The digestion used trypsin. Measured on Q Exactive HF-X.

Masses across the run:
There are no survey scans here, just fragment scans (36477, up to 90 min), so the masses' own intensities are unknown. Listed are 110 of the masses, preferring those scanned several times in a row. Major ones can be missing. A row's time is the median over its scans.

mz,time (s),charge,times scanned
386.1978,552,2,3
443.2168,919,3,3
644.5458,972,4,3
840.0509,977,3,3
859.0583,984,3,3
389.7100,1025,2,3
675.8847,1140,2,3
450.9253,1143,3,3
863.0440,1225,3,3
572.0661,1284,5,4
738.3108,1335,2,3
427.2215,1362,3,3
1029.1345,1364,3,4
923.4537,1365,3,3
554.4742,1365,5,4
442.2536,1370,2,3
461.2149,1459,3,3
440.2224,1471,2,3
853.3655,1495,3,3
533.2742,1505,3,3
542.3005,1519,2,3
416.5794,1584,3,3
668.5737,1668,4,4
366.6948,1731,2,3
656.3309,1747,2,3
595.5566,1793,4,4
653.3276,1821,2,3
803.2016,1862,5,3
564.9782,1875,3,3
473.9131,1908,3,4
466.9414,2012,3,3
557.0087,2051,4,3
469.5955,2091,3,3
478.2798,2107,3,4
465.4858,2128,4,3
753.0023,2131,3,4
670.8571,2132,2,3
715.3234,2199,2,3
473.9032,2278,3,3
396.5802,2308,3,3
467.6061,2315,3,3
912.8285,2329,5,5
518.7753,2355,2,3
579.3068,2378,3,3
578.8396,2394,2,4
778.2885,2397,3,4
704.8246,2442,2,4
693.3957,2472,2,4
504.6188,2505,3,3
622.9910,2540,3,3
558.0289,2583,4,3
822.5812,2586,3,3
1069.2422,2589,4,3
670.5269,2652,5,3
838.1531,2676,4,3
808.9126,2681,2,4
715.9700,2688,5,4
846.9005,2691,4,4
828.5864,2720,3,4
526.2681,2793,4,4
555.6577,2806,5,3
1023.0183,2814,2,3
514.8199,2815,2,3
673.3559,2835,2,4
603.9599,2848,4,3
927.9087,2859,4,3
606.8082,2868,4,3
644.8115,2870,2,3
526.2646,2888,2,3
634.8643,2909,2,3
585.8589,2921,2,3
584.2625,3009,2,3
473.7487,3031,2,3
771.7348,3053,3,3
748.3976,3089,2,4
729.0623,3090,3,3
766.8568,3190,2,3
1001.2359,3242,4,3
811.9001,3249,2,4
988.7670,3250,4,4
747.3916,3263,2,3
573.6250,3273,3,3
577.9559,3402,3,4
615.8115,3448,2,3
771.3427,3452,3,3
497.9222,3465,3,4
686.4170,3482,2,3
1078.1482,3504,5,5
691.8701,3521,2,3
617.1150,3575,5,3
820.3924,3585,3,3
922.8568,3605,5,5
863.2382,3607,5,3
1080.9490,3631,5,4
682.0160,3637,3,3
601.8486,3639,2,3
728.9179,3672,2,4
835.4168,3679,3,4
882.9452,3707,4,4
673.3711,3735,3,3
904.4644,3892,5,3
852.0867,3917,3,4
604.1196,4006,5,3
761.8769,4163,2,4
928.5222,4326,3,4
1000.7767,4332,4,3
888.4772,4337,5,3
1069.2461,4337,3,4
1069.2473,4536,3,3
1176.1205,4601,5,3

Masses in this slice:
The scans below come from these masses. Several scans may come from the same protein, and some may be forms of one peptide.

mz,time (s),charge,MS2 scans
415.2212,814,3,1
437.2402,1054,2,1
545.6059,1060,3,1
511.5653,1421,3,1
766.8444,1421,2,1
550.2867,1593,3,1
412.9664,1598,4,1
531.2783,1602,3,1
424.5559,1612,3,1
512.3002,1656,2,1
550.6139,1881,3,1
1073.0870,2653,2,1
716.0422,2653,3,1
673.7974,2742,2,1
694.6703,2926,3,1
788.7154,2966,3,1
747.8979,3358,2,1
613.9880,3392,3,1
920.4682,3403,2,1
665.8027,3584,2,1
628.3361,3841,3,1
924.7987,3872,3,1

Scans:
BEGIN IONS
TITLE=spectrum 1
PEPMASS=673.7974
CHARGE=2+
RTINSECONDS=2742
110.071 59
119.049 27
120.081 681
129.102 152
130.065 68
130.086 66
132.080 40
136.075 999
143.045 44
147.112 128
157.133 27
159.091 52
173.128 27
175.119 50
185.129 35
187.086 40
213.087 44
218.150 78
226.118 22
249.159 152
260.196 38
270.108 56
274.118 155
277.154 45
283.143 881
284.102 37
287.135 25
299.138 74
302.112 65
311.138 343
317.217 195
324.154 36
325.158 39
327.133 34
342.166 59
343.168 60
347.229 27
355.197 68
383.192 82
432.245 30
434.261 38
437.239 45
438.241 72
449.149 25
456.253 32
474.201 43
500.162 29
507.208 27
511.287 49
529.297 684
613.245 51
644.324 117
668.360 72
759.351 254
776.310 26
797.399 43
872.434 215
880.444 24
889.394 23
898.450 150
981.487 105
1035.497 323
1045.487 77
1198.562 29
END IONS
Best candidate: DWM[Oxidation]TESFSSLK [99%]
Explained peaks: [(120.081, "imm(F)"), (129.102, "y1-H2O"), (130.086, "y1-NH3"), (147.112, "y1"), (159.091, "imm(W)"), (260.196, "y2"), (274.118, "a2"), (284.102, "b2-H2O"), (302.112, "b2"), (347.229, "y3"), (434.261, "y4"), (449.149, "b3"), (668.360, "y6"), (797.399, "y7"), (880.444, "y8-H2O"), (898.450, "y8"), (981.487, "y9-CH4SO"), (1045.487, "y9")]
Another precursor seems to contribute: FYYIDDPDGLK (2+), giving b2 311.138, y3 317.217, y4 432.245, b3 474.201, y5 529.297, y6 644.324, y7 759.351, y8 872.434, y9 1035.497, y10 1198.562

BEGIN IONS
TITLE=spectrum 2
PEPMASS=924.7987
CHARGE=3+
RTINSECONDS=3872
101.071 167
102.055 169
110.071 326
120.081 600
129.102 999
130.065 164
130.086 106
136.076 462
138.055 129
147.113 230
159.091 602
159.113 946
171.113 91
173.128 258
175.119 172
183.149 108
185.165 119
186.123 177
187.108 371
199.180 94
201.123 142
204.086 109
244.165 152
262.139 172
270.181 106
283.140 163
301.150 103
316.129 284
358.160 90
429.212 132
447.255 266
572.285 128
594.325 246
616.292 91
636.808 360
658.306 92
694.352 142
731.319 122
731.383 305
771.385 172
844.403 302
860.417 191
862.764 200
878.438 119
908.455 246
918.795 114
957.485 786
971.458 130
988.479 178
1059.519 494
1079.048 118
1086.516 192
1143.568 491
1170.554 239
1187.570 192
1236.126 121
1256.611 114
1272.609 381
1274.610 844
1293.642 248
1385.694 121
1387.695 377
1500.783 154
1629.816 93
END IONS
Best candidate: SVDGKEDLIWELLSQAQEHFGKDK [99%]
Explained peaks: [(101.071, "imm(Q)"), (102.055, "imm(E)"), (110.071, "imm(H)"), (120.081, "imm(F)"), (129.102, "y1-H2O"), (130.086, "y1-NH3"), (147.113, "y1"), (159.091, "imm(W)"), (159.113, "a2"), (173.128, "internal-LS-CO"), (186.123, "internal-GK"), (187.108, "b2"), (201.123, "internal-LS"), (262.139, "y2"), (301.150, "internal-DGK"), (316.129, "internal-WE"), (358.160, "internal-EDL"), (429.212, "internal-IWE"), (447.255, "y4"), (572.285, "b10++"), (594.325, "y5"), (616.292, "b6"), (636.808, "b11++"), (694.352, "y12++"), (731.319, "b7"), (731.383, "y6"), (844.403, "b8"), (860.417, "y7"), (862.764, "y22+++"), (908.455, "y15++"), (918.795, "parent-H2O+++"), (957.485, "b9"), (971.458, "y8-NH3"), (988.479, "y8"), (1059.519, "y9"), (1079.048, "y18++"), (1143.568, "b10"), (1170.554, "y10-NH3"), (1187.570, "y10"), (1236.126, "y21++"), (1256.611, "y11-H2O"), (1272.609, "b11"), (1274.610, "y11"), (1293.642, "y22++"), (1385.694, "b12"), (1387.695, "y12"), (1500.783, "y13"), (1629.816, "y14")]

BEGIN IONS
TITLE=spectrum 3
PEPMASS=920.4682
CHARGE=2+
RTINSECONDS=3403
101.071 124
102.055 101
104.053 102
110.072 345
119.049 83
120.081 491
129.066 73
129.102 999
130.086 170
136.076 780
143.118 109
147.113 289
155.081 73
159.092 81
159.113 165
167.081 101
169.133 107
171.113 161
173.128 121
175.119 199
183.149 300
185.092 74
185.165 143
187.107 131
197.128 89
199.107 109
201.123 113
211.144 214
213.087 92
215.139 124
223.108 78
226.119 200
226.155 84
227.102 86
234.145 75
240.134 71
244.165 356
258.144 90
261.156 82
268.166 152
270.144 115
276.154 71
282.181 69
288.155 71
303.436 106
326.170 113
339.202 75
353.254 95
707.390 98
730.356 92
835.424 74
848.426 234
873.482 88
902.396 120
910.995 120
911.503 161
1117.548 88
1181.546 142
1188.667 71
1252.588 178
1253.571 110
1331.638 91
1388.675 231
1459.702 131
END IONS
Best candidate: LGPLAGDVEDHLSFLEK [90%]
Explained peaks: [(102.055, "imm(E)"), (110.072, "imm(H)"), (120.081, "imm(F)"), (129.102, "y1-H2O"), (130.086, "y1-NH3"), (143.118, "a2"), (147.113, "y1"), (171.113, "b2"), (258.144, "y2-H2O"), (268.166, "b3"), (276.154, "y2"), (282.181, "internal-PLA"), (339.202, "internal-GPLA"), (730.356, "y13++"), (835.424, "y15++"), (873.482, "y7"), (1117.548, "y9"), (1331.638, "y11"), (1388.675, "y12"), (1459.702, "y13")]

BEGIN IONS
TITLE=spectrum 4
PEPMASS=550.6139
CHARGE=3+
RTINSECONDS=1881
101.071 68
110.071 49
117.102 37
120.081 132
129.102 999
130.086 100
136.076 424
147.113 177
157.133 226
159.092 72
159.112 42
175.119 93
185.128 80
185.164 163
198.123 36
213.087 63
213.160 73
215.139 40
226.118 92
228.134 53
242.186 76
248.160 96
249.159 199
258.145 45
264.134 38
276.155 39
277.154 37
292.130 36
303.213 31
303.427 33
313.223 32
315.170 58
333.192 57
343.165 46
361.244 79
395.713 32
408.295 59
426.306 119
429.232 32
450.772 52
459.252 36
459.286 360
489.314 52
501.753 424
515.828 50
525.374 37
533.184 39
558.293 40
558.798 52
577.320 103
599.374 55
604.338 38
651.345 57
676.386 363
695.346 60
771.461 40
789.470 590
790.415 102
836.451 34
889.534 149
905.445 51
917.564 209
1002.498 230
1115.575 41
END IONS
Best candidate: GSVQYLPDWDK[Carboxymethyl]KR [70%]
Explained peaks: [(101.071, "imm(Q)"), (136.076, "imm(Y)"), (159.092, "imm(W)"), (175.119, "y1"), (226.118, "b3-H2O"), (303.213, "y2"), (395.713, "y5++"), (489.314, "y3"), (501.753, "y7++"), (558.293, "y8++"), (558.798, "y8++ isotope"), (604.338, "y4"), (695.346, "y10-NH3++"), (790.415, "y5"), (905.445, "y6"), (1002.498, "y7"), (1115.575, "y8")]

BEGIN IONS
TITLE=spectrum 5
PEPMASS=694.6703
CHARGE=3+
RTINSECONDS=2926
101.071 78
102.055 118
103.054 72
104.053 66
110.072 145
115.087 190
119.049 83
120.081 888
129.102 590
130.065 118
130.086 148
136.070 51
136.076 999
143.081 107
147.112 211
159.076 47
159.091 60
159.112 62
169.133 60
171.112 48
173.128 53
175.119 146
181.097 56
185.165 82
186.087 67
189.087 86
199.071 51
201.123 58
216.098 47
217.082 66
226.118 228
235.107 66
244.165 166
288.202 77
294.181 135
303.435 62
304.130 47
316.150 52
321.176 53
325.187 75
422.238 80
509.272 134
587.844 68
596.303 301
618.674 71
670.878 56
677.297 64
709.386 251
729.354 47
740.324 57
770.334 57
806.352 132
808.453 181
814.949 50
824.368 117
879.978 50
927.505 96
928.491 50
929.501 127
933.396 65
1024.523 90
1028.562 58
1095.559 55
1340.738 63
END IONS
Best candidate: K[Hex]DAEAFYASEVLSTNFK [85%]
Explained peaks: [(102.055, "imm(E)"), (120.081, "imm(F)"), (129.102, "y1-H2O"), (130.086, "y1-NH3"), (136.076, "imm(Y)"), (147.112, "y1"), (159.076, "internal-AS"), (173.128, "internal-LS-CO"), (189.087, "internal-ST"), (199.071, "internal-SE-H2O"), (201.123, "internal-LS"), (216.098, "internal-TN"), (217.082, "internal-SE"), (235.107, "internal-YA"), (294.181, "y2"), (316.150, "internal-SEV"), (509.272, "y4"), (596.303, "y5"), (677.297, "b5"), (709.386, "y6"), (806.352, "b6-H2O"), (808.453, "y7"), (824.368, "b6"), (1024.523, "y9"), (1095.559, "y10")]

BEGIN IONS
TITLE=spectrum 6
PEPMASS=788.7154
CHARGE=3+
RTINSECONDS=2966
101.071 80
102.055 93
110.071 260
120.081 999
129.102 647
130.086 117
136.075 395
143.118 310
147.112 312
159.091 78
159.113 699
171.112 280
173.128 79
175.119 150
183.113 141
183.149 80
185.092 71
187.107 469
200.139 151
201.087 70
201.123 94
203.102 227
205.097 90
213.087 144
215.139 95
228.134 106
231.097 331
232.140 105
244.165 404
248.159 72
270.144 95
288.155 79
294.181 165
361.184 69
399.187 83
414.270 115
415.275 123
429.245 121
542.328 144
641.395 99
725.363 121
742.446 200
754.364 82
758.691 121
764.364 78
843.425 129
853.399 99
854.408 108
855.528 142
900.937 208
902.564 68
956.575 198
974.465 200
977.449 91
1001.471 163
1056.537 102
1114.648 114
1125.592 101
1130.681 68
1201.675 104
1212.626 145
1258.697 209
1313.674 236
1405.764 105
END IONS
Best candidate: SVTEFN[Deamidated]GDTVTSTMTKGDVVFK [90%]
Explained peaks: [(102.055, "imm(E)"), (120.081, "imm(F)"), (129.102, "y1-H2O"), (130.086, "y1-NH3"), (147.112, "y1"), (159.113, "a2"), (187.107, "b2"), (270.144, "b3-H2O"), (288.155, "b3"), (294.181, "y2"), (399.187, "b4-H2O"), (843.425, "y16++"), (900.937, "y17++"), (974.465, "y18++"), (977.449, "b19-H2O++"), (1125.592, "y10"), (1212.626, "y11"), (1313.674, "y12")]

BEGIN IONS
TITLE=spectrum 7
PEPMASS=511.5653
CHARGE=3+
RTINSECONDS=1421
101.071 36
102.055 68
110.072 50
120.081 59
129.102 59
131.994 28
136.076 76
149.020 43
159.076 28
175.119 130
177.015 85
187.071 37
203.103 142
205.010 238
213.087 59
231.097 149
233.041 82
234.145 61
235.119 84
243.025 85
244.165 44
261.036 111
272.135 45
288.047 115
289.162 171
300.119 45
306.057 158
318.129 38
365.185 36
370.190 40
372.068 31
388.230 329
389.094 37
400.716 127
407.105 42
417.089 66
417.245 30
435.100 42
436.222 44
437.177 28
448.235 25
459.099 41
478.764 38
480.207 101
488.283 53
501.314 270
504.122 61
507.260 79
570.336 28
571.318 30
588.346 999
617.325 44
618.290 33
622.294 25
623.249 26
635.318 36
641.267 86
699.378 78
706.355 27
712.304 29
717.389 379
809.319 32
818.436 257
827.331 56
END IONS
Best candidate: HPSDFGADAQAAMSK [90%]
Explained peaks: [(101.071, "imm(Q)"), (110.072, "imm(H)"), (120.081, "imm(F)"), (129.102, "y1-H2O"), (234.145, "y2"), (235.119, "b2"), (365.185, "y3"), (436.222, "y4"), (437.177, "b4"), (507.260, "y5"), (618.290, "y6-NH3"), (635.318, "y6"), (641.267, "b6"), (706.355, "y7"), (712.304, "b7"), (809.319, "b8-H2O"), (827.331, "b8")]
Another precursor seems to contribute: VGGHAAEYGAEALER (3+), giving y1 175.119, y3 417.245, y4 488.283, y5 617.325, b7 622.294

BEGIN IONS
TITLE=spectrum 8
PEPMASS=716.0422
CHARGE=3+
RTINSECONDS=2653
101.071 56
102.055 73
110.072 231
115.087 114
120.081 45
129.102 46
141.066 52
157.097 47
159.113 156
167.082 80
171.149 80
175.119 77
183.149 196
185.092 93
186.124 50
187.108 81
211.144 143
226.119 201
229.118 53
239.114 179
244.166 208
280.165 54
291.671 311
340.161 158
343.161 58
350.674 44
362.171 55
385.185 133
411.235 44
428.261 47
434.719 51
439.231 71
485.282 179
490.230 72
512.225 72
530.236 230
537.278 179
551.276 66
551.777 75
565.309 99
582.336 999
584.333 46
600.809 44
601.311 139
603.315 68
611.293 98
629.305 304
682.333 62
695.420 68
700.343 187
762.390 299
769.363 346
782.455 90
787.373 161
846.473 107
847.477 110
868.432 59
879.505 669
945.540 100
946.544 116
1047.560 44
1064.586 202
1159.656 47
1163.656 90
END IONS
Best candidate: VVNHSPQPQN[Deamidated]VVFDVQIPK [50%]; else VVNHSPQPQNVVFDVQIPK at M+1 [25%]; else VVNHSPQPQ[Deamidated]NVVFDVQIPK [5%]
Explained peaks for the leading candidate: [(101.071, "imm(Q)"), (110.072, "imm(H)"), (120.081, "imm(F)"), (129.102, "y1-H2O"), (171.149, "a2"), (244.166, "y2"), (537.278, "b5"), (762.390, "b7"), (846.473, "y7"), (847.477, "y7 isotope"), (945.540, "y8"), (946.544, "y8 isotope")]

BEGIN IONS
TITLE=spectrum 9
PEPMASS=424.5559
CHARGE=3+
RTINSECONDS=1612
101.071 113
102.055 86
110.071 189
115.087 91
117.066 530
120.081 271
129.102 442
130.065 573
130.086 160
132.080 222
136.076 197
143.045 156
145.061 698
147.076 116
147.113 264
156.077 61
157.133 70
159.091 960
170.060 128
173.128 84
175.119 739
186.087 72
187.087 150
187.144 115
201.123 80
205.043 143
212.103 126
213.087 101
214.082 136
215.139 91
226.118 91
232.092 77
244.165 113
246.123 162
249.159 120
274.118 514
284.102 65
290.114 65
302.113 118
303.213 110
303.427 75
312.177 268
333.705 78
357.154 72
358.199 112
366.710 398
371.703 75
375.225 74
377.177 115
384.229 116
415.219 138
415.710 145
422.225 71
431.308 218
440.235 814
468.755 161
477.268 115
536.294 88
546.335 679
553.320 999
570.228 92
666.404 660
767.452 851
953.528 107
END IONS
Best candidate: SGSSWTLIQHR [99%]
Explained peaks: [(101.071, "imm(Q)"), (110.071, "imm(H)"), (117.066, "a2"), (145.061, "b2"), (159.091, "imm(W)"), (175.119, "y1"), (187.144, "internal-TL-CO"), (214.082, "b3-H2O"), (215.139, "internal-TL"), (232.092, "b3"), (246.123, "internal-SW-CO"), (274.118, "internal-SW"), (312.177, "y2"), (333.705, "y5++"), (375.225, "y6-H2O++"), (384.229, "y6++"), (422.225, "y3-H2O"), (440.235, "y3"), (468.755, "y7-NH3++"), (477.268, "y7++"), (536.294, "y4-NH3"), (553.320, "y4"), (666.404, "y5"), (767.452, "y6"), (953.528, "y7")]

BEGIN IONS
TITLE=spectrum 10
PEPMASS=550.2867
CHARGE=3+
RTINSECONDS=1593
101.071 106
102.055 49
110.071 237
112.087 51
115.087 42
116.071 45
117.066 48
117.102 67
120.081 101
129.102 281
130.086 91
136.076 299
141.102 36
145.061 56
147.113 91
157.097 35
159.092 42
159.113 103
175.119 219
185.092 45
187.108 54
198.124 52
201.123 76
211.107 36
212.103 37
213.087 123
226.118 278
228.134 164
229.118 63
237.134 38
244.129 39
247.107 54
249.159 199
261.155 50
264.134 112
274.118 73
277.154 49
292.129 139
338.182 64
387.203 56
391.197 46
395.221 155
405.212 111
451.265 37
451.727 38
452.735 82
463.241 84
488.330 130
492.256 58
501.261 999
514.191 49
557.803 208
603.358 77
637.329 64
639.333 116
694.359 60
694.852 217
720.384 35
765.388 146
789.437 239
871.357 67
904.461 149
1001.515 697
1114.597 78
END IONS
Best candidate: GSVQYLPDWDK[Carbamidomethyl]KR [40%]; else GSVQYLPDWDKK[Carbamidomethyl]R [35%]
Localization is not certain.
Explained peaks for the leading candidate: [(101.071, "imm(Q)"), (112.087, "imm(R-NH3)"), (117.066, "a2"), (136.076, "imm(Y)"), (145.061, "b2"), (159.092, "imm(W)"), (159.113, "internal-SV-CO"), (175.119, "y1"), (185.092, "internal-PD-CO"), (187.108, "internal-SV"), (213.087, "internal-PD"), (226.118, "b3-H2O"), (228.134, "internal-VQ"), (244.129, "b3"), (249.159, "internal-YL-CO"), (264.134, "internal-QY-CO"), (277.154, "internal-YL"), (292.129, "internal-QY"), (391.197, "internal-VQY"), (395.221, "y5++"), (405.212, "internal-QYL"), (452.735, "y6++"), (488.330, "y3"), (492.256, "y7-H2O++"), (501.261, "y7++"), (514.191, "internal-PDWD"), (557.803, "y8++"), (603.358, "y4"), (639.333, "y9++"), (694.359, "y10-H2O++"), (694.852, "y10-NH3++"), (789.437, "y5"), (904.461, "y6"), (1001.515, "y7"), (1114.597, "y8")]

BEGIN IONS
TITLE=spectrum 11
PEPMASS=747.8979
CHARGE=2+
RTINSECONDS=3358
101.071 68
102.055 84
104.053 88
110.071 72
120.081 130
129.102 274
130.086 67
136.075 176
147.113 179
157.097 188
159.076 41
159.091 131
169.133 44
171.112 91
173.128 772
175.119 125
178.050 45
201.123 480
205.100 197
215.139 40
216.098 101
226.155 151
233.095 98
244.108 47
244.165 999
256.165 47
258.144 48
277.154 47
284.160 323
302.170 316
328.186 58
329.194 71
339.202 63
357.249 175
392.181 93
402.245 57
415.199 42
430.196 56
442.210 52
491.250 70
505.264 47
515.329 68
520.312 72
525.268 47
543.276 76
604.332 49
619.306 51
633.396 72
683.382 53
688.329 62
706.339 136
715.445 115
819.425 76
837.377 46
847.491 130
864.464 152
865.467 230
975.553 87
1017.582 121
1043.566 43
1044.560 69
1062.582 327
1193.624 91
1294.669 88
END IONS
Best candidate: SLTMSQVDLYIPK [99%]
Explained peaks: [(101.071, "imm(Q)"), (104.053, "imm(M)"), (129.102, "y1-H2O"), (130.086, "y1-NH3"), (136.075, "imm(Y)"), (147.113, "y1"), (173.128, "a2"), (201.123, "b2"), (205.100, "internal-TM-CO"), (215.139, "internal-LT"), (216.098, "internal-SQ"), (226.155, "y2-H2O"), (233.095, "internal-TM"), (244.165, "y2"), (277.154, "internal-LY"), (284.160, "b3-H2O"), (302.170, "b3"), (328.186, "internal-VDL"), (357.249, "y3"), (392.181, "internal-DLY"), (415.199, "b4-H2O"), (430.196, "internal-SQVD"), (491.250, "internal-VDLY"), (505.264, "internal-DLYI"), (520.312, "y4"), (633.396, "y5"), (847.491, "y7"), (975.553, "y8"), (1062.582, "y9"), (1193.624, "y10"), (1294.669, "y11")]

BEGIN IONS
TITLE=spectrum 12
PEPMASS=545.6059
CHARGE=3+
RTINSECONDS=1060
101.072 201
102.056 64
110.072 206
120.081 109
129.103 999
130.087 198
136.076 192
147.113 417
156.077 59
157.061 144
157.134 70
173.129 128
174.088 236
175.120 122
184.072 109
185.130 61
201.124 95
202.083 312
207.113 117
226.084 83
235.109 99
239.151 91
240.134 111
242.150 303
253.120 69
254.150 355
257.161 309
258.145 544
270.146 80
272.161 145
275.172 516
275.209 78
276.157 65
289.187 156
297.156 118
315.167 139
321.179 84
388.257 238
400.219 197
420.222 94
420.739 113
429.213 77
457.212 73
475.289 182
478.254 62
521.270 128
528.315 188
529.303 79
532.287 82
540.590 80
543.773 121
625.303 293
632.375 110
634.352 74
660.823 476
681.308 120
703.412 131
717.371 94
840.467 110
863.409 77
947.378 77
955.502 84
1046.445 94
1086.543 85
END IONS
Best candidate: NSIAYMDHASGNVKK [99%]
Explained peaks: [(110.072, "imm(H)"), (129.103, "y1-H2O"), (130.087, "y1-NH3"), (136.076, "imm(Y)"), (147.113, "y1"), (174.088, "a2"), (184.072, "b2-H2O"), (202.083, "b2"), (254.150, "internal-SIA-H2O"), (272.161, "internal-SIA"), (275.209, "y2"), (297.156, "b3-H2O"), (315.167, "b3"), (420.739, "y8++"), (478.254, "y9++"), (528.315, "y5-NH3"), (543.773, "y10++"), (625.303, "y11++"), (632.375, "y6"), (660.823, "y12++"), (703.412, "y7"), (717.371, "y13++"), (840.467, "y8"), (955.502, "y9"), (1086.543, "y10")]

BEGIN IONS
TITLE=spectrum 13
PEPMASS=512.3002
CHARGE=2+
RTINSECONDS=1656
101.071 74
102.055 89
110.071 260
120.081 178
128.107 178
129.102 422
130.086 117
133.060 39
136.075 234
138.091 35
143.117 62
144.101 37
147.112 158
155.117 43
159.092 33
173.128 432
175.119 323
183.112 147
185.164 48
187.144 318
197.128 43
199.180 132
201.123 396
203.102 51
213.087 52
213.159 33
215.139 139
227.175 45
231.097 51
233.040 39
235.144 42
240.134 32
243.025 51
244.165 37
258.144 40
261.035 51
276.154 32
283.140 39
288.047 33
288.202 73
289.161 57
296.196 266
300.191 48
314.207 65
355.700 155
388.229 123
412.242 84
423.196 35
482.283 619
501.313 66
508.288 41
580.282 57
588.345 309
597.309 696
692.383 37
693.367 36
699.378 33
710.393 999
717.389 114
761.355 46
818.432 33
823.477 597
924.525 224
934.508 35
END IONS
Best candidate: VTILDGHLR [99%]
Explained peaks: [(110.071, "imm(H)"), (173.128, "a2"), (175.119, "y1"), (183.112, "b2-H2O"), (187.144, "internal-TI-CO"), (197.128, "internal-TI-H2O"), (199.180, "internal-IL-CO"), (201.123, "b2"), (215.139, "internal-TI"), (227.175, "internal-IL"), (288.202, "y2"), (296.196, "b3-H2O"), (314.207, "b3"), (355.700, "y6++"), (412.242, "y7++"), (423.196, "internal-LDGH"), (482.283, "y4"), (580.282, "y5-NH3"), (597.309, "y5"), (692.383, "y6-H2O"), (693.367, "y6-NH3"), (710.393, "y6"), (823.477, "y7"), (924.525, "y8")]

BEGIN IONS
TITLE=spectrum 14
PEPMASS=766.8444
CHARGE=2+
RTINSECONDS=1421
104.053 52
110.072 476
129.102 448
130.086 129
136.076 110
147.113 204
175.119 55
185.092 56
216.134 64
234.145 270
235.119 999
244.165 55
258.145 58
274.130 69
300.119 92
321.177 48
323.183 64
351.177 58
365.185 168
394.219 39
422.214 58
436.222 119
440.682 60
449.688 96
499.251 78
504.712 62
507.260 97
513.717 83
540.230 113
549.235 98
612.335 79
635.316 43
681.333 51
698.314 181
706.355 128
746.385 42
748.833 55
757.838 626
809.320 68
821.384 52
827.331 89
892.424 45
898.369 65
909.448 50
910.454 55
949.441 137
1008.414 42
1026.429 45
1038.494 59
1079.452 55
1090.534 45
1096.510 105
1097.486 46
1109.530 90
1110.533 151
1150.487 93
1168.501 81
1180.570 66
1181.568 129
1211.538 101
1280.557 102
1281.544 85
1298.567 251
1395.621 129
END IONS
Same neutral mass as scan 7, at another charge and at about the same time. Shared peaks include that scan's b2, b8, y2, y3, y4, y5, y6 and y7.
Best candidate: HPSDFGADAQAAMSK [99%]
Explained peaks: [(104.053, "imm(M)"), (110.072, "imm(H)"), (129.102, "y1-H2O"), (130.086, "y1-NH3"), (147.113, "y1"), (185.092, "internal-PS"), (216.134, "y2-H2O"), (234.145, "y2"), (235.119, "b2"), (300.119, "internal-PSD"), (365.185, "y3"), (436.222, "y4"), (440.682, "b9-H2O++"), (449.688, "b9++"), (504.712, "b10-H2O++"), (507.260, "y5"), (513.717, "b10++"), (540.230, "b11-H2O++"), (549.235, "b11++"), (635.316, "y6"), (698.314, "y14++"), (706.355, "y7"), (757.838, "parent-H2O++"), (809.320, "b8-H2O"), (821.384, "y8"), (827.331, "b8"), (892.424, "y9"), (898.369, "b9"), (949.441, "y10"), (1008.414, "b10-H2O"), (1026.429, "b10"), (1079.452, "b11-H2O"), (1096.510, "y11"), (1150.487, "b12-H2O"), (1168.501, "b12"), (1211.538, "y12"), (1280.557, "y13-H2O"), (1298.567, "y13"), (1395.621, "y14")]

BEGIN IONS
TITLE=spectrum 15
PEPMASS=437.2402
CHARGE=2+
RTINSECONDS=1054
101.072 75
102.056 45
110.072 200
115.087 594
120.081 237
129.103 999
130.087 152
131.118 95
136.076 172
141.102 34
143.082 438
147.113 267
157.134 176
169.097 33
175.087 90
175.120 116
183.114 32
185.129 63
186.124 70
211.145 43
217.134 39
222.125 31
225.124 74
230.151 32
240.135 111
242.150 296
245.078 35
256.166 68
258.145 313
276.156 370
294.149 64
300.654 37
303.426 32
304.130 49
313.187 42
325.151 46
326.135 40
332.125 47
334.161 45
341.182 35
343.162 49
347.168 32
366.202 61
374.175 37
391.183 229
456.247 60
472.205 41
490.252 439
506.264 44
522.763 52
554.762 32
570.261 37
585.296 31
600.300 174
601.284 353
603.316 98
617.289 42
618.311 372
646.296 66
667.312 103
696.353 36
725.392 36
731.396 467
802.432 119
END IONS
Best candidate: AALQVDEK [90%]
Explained peaks: [(101.072, "imm(Q)"), (102.056, "imm(E)"), (115.087, "a2"), (129.103, "y1-H2O"), (130.087, "y1-NH3"), (143.082, "b2"), (147.113, "y1"), (157.134, "internal-AL-CO"), (185.129, "internal-AL"), (242.150, "internal-LQ"), (245.078, "internal-DE"), (256.166, "b3"), (258.145, "y2-H2O"), (276.156, "y2"), (300.654, "y5-H2O++"), (313.187, "internal-ALQ"), (343.162, "internal-QVD"), (366.202, "y6++"), (391.183, "y3"), (456.247, "internal-LQVD"), (472.205, "internal-QVDE"), (490.252, "y4"), (600.300, "y5-H2O"), (601.284, "y5-NH3"), (618.311, "y5"), (731.396, "y6"), (802.432, "y7")]

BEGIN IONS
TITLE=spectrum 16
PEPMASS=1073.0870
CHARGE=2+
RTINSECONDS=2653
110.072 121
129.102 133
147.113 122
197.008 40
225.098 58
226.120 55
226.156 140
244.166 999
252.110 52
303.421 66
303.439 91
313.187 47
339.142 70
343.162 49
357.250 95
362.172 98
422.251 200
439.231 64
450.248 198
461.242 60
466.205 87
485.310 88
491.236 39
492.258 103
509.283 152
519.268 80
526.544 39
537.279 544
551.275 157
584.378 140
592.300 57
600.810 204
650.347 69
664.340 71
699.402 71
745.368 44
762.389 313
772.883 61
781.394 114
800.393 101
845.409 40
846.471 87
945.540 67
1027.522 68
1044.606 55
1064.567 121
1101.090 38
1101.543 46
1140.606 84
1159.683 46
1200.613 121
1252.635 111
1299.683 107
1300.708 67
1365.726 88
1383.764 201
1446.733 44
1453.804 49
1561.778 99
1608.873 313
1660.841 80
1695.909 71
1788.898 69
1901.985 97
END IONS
Best candidate: VVNHSPQPQNVVFDVQIPK [90%]
Explained peaks: [(110.072, "imm(H)"), (129.102, "y1-H2O"), (147.113, "y1"), (225.098, "internal-HS"), (226.120, "internal-PQ"), (226.156, "y2-H2O"), (244.166, "y2"), (252.110, "internal-NH"), (313.187, "b3"), (339.142, "internal-NHS"), (343.162, "internal-DVQ"), (357.250, "y3"), (362.172, "internal-VFD"), (422.251, "a4"), (439.231, "internal-PQNV"), (450.248, "b4"), (461.242, "internal-VVFD"), (485.310, "y4"), (509.283, "a5"), (519.268, "b5-H2O"), (537.279, "b5"), (551.275, "b10++"), (584.378, "y5"), (592.300, "b11-NH3++"), (600.810, "b11++"), (650.347, "b12++"), (664.340, "internal-PQPQNV"), (699.402, "y6"), (745.368, "b7-NH3"), (762.389, "b7"), (772.883, "b14-NH3++"), (781.394, "b14++"), (846.471, "y7"), (945.540, "y8"), (1044.606, "y9"), (1064.567, "parent-NH3++"), (1101.543, "b10"), (1200.613, "b11"), (1299.683, "b12"), (1383.764, "y12"), (1561.778, "b14"), (1608.873, "y14"), (1660.841, "b15"), (1695.909, "y15"), (1788.898, "b16"), (1901.985, "b17")]

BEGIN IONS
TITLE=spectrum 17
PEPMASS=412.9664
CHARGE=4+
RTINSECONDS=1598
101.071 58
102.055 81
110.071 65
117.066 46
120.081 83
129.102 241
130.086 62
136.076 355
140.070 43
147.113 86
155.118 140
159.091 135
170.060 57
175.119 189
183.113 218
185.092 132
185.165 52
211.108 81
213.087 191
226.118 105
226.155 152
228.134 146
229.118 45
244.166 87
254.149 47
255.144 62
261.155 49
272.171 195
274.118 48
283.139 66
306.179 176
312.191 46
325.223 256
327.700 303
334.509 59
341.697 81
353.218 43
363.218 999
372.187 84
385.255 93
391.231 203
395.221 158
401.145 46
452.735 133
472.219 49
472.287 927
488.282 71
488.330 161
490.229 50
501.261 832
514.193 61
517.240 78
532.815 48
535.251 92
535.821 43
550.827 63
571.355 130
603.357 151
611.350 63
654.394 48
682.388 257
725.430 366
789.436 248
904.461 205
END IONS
Best candidate: GSVQYLPDWDK[Carbamidomethyl]KR [40%]; else GSVQYLPDWDKK[Carbamidomethyl]R [35%]
Localization is not certain.
Explained peaks for the leading candidate: [(101.071, "imm(Q)"), (117.066, "a2"), (136.076, "imm(Y)"), (159.091, "imm(W)"), (175.119, "y1"), (226.118, "b3-H2O"), (334.509, "y7+++"), (372.187, "b4"), (395.221, "y5++"), (452.735, "y6++"), (488.330, "y3"), (501.261, "y7++"), (514.193, "internal-PDWD"), (517.240, "b5-H2O"), (535.251, "b5"), (603.357, "y4"), (789.436, "y5"), (904.461, "y6")]

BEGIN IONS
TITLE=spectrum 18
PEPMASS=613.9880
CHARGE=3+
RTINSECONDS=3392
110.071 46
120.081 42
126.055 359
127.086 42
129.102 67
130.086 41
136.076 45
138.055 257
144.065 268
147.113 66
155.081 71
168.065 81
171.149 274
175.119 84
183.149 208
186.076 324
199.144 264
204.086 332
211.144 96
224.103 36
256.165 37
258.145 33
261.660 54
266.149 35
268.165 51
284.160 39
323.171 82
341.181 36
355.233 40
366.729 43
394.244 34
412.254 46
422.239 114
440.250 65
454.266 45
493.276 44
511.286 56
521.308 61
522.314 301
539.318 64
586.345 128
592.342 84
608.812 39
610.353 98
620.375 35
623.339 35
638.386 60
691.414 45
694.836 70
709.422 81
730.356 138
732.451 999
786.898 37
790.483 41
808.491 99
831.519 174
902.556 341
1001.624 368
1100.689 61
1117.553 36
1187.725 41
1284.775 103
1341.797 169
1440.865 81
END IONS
The same neutral mass as scan 3, at another charge and at about the same time. Shared peaks include scan 3's b3, y1, y9 and y13++.
Best candidate: LGPLAGDVEDHLSFLEK [90%]
Explained peaks: [(110.071, "imm(H)"), (120.081, "imm(F)"), (129.102, "y1-H2O"), (130.086, "y1-NH3"), (147.113, "y1"), (258.145, "y2-H2O"), (268.165, "b3"), (608.812, "y10++"), (623.339, "y5"), (694.836, "y12++"), (730.356, "y13++"), (786.898, "y14++"), (1117.553, "y9")]

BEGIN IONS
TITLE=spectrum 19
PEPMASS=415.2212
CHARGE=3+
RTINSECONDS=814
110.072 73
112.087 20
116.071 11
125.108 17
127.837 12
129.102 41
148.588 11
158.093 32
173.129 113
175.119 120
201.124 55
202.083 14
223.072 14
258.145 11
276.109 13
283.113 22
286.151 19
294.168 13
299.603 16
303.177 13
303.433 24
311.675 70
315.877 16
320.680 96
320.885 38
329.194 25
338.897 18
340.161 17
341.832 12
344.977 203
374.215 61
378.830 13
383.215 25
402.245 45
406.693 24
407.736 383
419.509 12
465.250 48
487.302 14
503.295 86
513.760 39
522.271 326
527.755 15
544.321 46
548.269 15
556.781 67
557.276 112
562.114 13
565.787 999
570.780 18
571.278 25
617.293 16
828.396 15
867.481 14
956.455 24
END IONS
Best candidate: LSNDNRGIAQR [99%]
Explained peaks: [(112.087, "imm(R-NH3)"), (158.093, "y1-NH3"), (173.129, "a2"), (175.119, "y1"), (201.124, "b2"), (202.083, "internal-SN"), (286.151, "y2-NH3"), (303.177, "y2"), (374.215, "y3"), (407.736, "y7++"), (465.250, "y8++"), (487.302, "y4"), (513.760, "y9-NH3++"), (522.271, "y9++"), (544.321, "y5"), (556.781, "y10-H2O++"), (557.276, "y10-NH3++"), (565.787, "y10++")]

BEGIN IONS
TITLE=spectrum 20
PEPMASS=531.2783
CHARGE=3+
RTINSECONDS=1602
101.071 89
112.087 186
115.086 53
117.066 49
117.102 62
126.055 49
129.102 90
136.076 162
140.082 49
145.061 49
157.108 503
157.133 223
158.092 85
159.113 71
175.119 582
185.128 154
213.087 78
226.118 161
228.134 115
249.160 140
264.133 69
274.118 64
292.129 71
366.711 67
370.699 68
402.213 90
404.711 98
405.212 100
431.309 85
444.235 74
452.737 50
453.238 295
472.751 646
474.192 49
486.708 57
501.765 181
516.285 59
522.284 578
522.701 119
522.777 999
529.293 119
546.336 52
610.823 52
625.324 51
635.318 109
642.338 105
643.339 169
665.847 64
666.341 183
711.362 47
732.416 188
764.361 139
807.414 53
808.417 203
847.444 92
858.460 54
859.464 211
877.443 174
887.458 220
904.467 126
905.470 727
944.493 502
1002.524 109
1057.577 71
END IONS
Best candidate: GSVQYLPDWDKKR [99%]
Explained peaks: [(101.071, "imm(Q)"), (112.087, "imm(R-NH3)"), (117.066, "a2"), (136.076, "imm(Y)"), (145.061, "b2"), (157.108, "y1-H2O"), (158.092, "y1-NH3"), (175.119, "y1"), (226.118, "b3-H2O"), (366.711, "y5++"), (405.212, "internal-QYL"), (431.309, "y3"), (472.751, "y7++"), (529.293, "y8++"), (546.336, "y4"), (610.823, "y9++"), (665.847, "y10-H2O++"), (666.341, "y10-NH3++"), (732.416, "y5"), (847.444, "y6"), (944.493, "y7"), (1057.577, "y8")]

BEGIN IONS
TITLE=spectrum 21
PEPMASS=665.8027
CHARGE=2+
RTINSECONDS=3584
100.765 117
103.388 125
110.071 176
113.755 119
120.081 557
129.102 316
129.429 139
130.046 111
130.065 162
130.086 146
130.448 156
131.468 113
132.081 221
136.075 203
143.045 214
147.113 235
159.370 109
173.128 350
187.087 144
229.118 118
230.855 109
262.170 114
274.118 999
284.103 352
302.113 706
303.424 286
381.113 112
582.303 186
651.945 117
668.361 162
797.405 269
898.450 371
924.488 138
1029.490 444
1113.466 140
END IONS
Against scan 1, this peptide measures about 15.99 Da lighter. The peaks in common include scan 1's b2, y1, y6, y7 and y8. Shifted by that mass: that scan's y9 to 1029.490.
Best candidate: DWMTESFSSLK [99%]
Explained peaks: [(120.081, "imm(F)"), (129.102, "y1-H2O"), (130.086, "y1-NH3"), (147.113, "y1"), (274.118, "a2"), (284.103, "b2-H2O"), (302.113, "b2"), (668.361, "y6"), (797.405, "y7"), (898.450, "y8"), (1029.490, "y9")]

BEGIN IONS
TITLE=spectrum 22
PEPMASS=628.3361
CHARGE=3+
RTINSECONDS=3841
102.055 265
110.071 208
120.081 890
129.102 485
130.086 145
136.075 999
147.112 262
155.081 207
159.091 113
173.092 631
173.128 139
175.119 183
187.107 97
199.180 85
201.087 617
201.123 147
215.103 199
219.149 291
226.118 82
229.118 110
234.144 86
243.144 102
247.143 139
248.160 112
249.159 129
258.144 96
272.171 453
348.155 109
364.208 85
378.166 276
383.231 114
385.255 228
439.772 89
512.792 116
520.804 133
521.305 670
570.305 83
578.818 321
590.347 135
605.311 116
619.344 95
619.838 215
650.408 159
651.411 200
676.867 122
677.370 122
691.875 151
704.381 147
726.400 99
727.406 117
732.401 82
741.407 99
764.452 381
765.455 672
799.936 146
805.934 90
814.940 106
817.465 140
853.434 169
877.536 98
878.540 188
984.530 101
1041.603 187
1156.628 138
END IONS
Best candidate: LPDSLTTWEIHGVSLSK [65%]
Explained peaks: [(102.055, "imm(E)"), (110.071, "imm(H)"), (129.102, "y1-H2O"), (130.086, "y1-NH3"), (147.112, "y1"), (159.091, "imm(W)"), (234.144, "y2"), (364.208, "y7++"), (590.347, "y6"), (727.406, "y7")]

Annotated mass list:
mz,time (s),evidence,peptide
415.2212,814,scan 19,LSNDNRGIAQR
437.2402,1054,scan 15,AALQVDEK
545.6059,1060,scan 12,NSIAYMDHASGNVKK
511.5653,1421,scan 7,HPSDFGADAQAAMSK
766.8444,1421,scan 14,HPSDFGADAQAAMSK
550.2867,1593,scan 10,GSVQYLPDWDK[Carbamidomethyl]KR (only a guess)
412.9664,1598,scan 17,GSVQYLPDWDK[Carbamidomethyl]KR (only a guess)
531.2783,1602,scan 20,GSVQYLPDWDKKR
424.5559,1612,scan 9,SGSSWTLIQHR
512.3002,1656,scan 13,VTILDGHLR
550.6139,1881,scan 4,GSVQYLPDWDK[Carboxymethyl]KR (uncertain)
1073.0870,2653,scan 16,VVNHSPQPQNVVFDVQIPK
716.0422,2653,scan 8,VVNHSPQPQN[Deamidated]VVFDVQIPK (modification uncertain)
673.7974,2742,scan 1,DWM[Oxidation]TESFSSLK
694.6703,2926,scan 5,K[Hex]DAEAFYASEVLSTNFK
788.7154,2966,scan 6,SVTEFN[Deamidated]GDTVTSTMTKGDVVFK
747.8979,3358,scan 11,SLTMSQVDLYIPK
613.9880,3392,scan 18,LGPLAGDVEDHLSFLEK
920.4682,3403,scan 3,LGPLAGDVEDHLSFLEK
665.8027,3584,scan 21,DWMTESFSSLK
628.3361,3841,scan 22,LPDSLTTWEIHGVSLSK (uncertain)
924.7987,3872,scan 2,SVDGKEDLIWELLSQAQEHFGKDK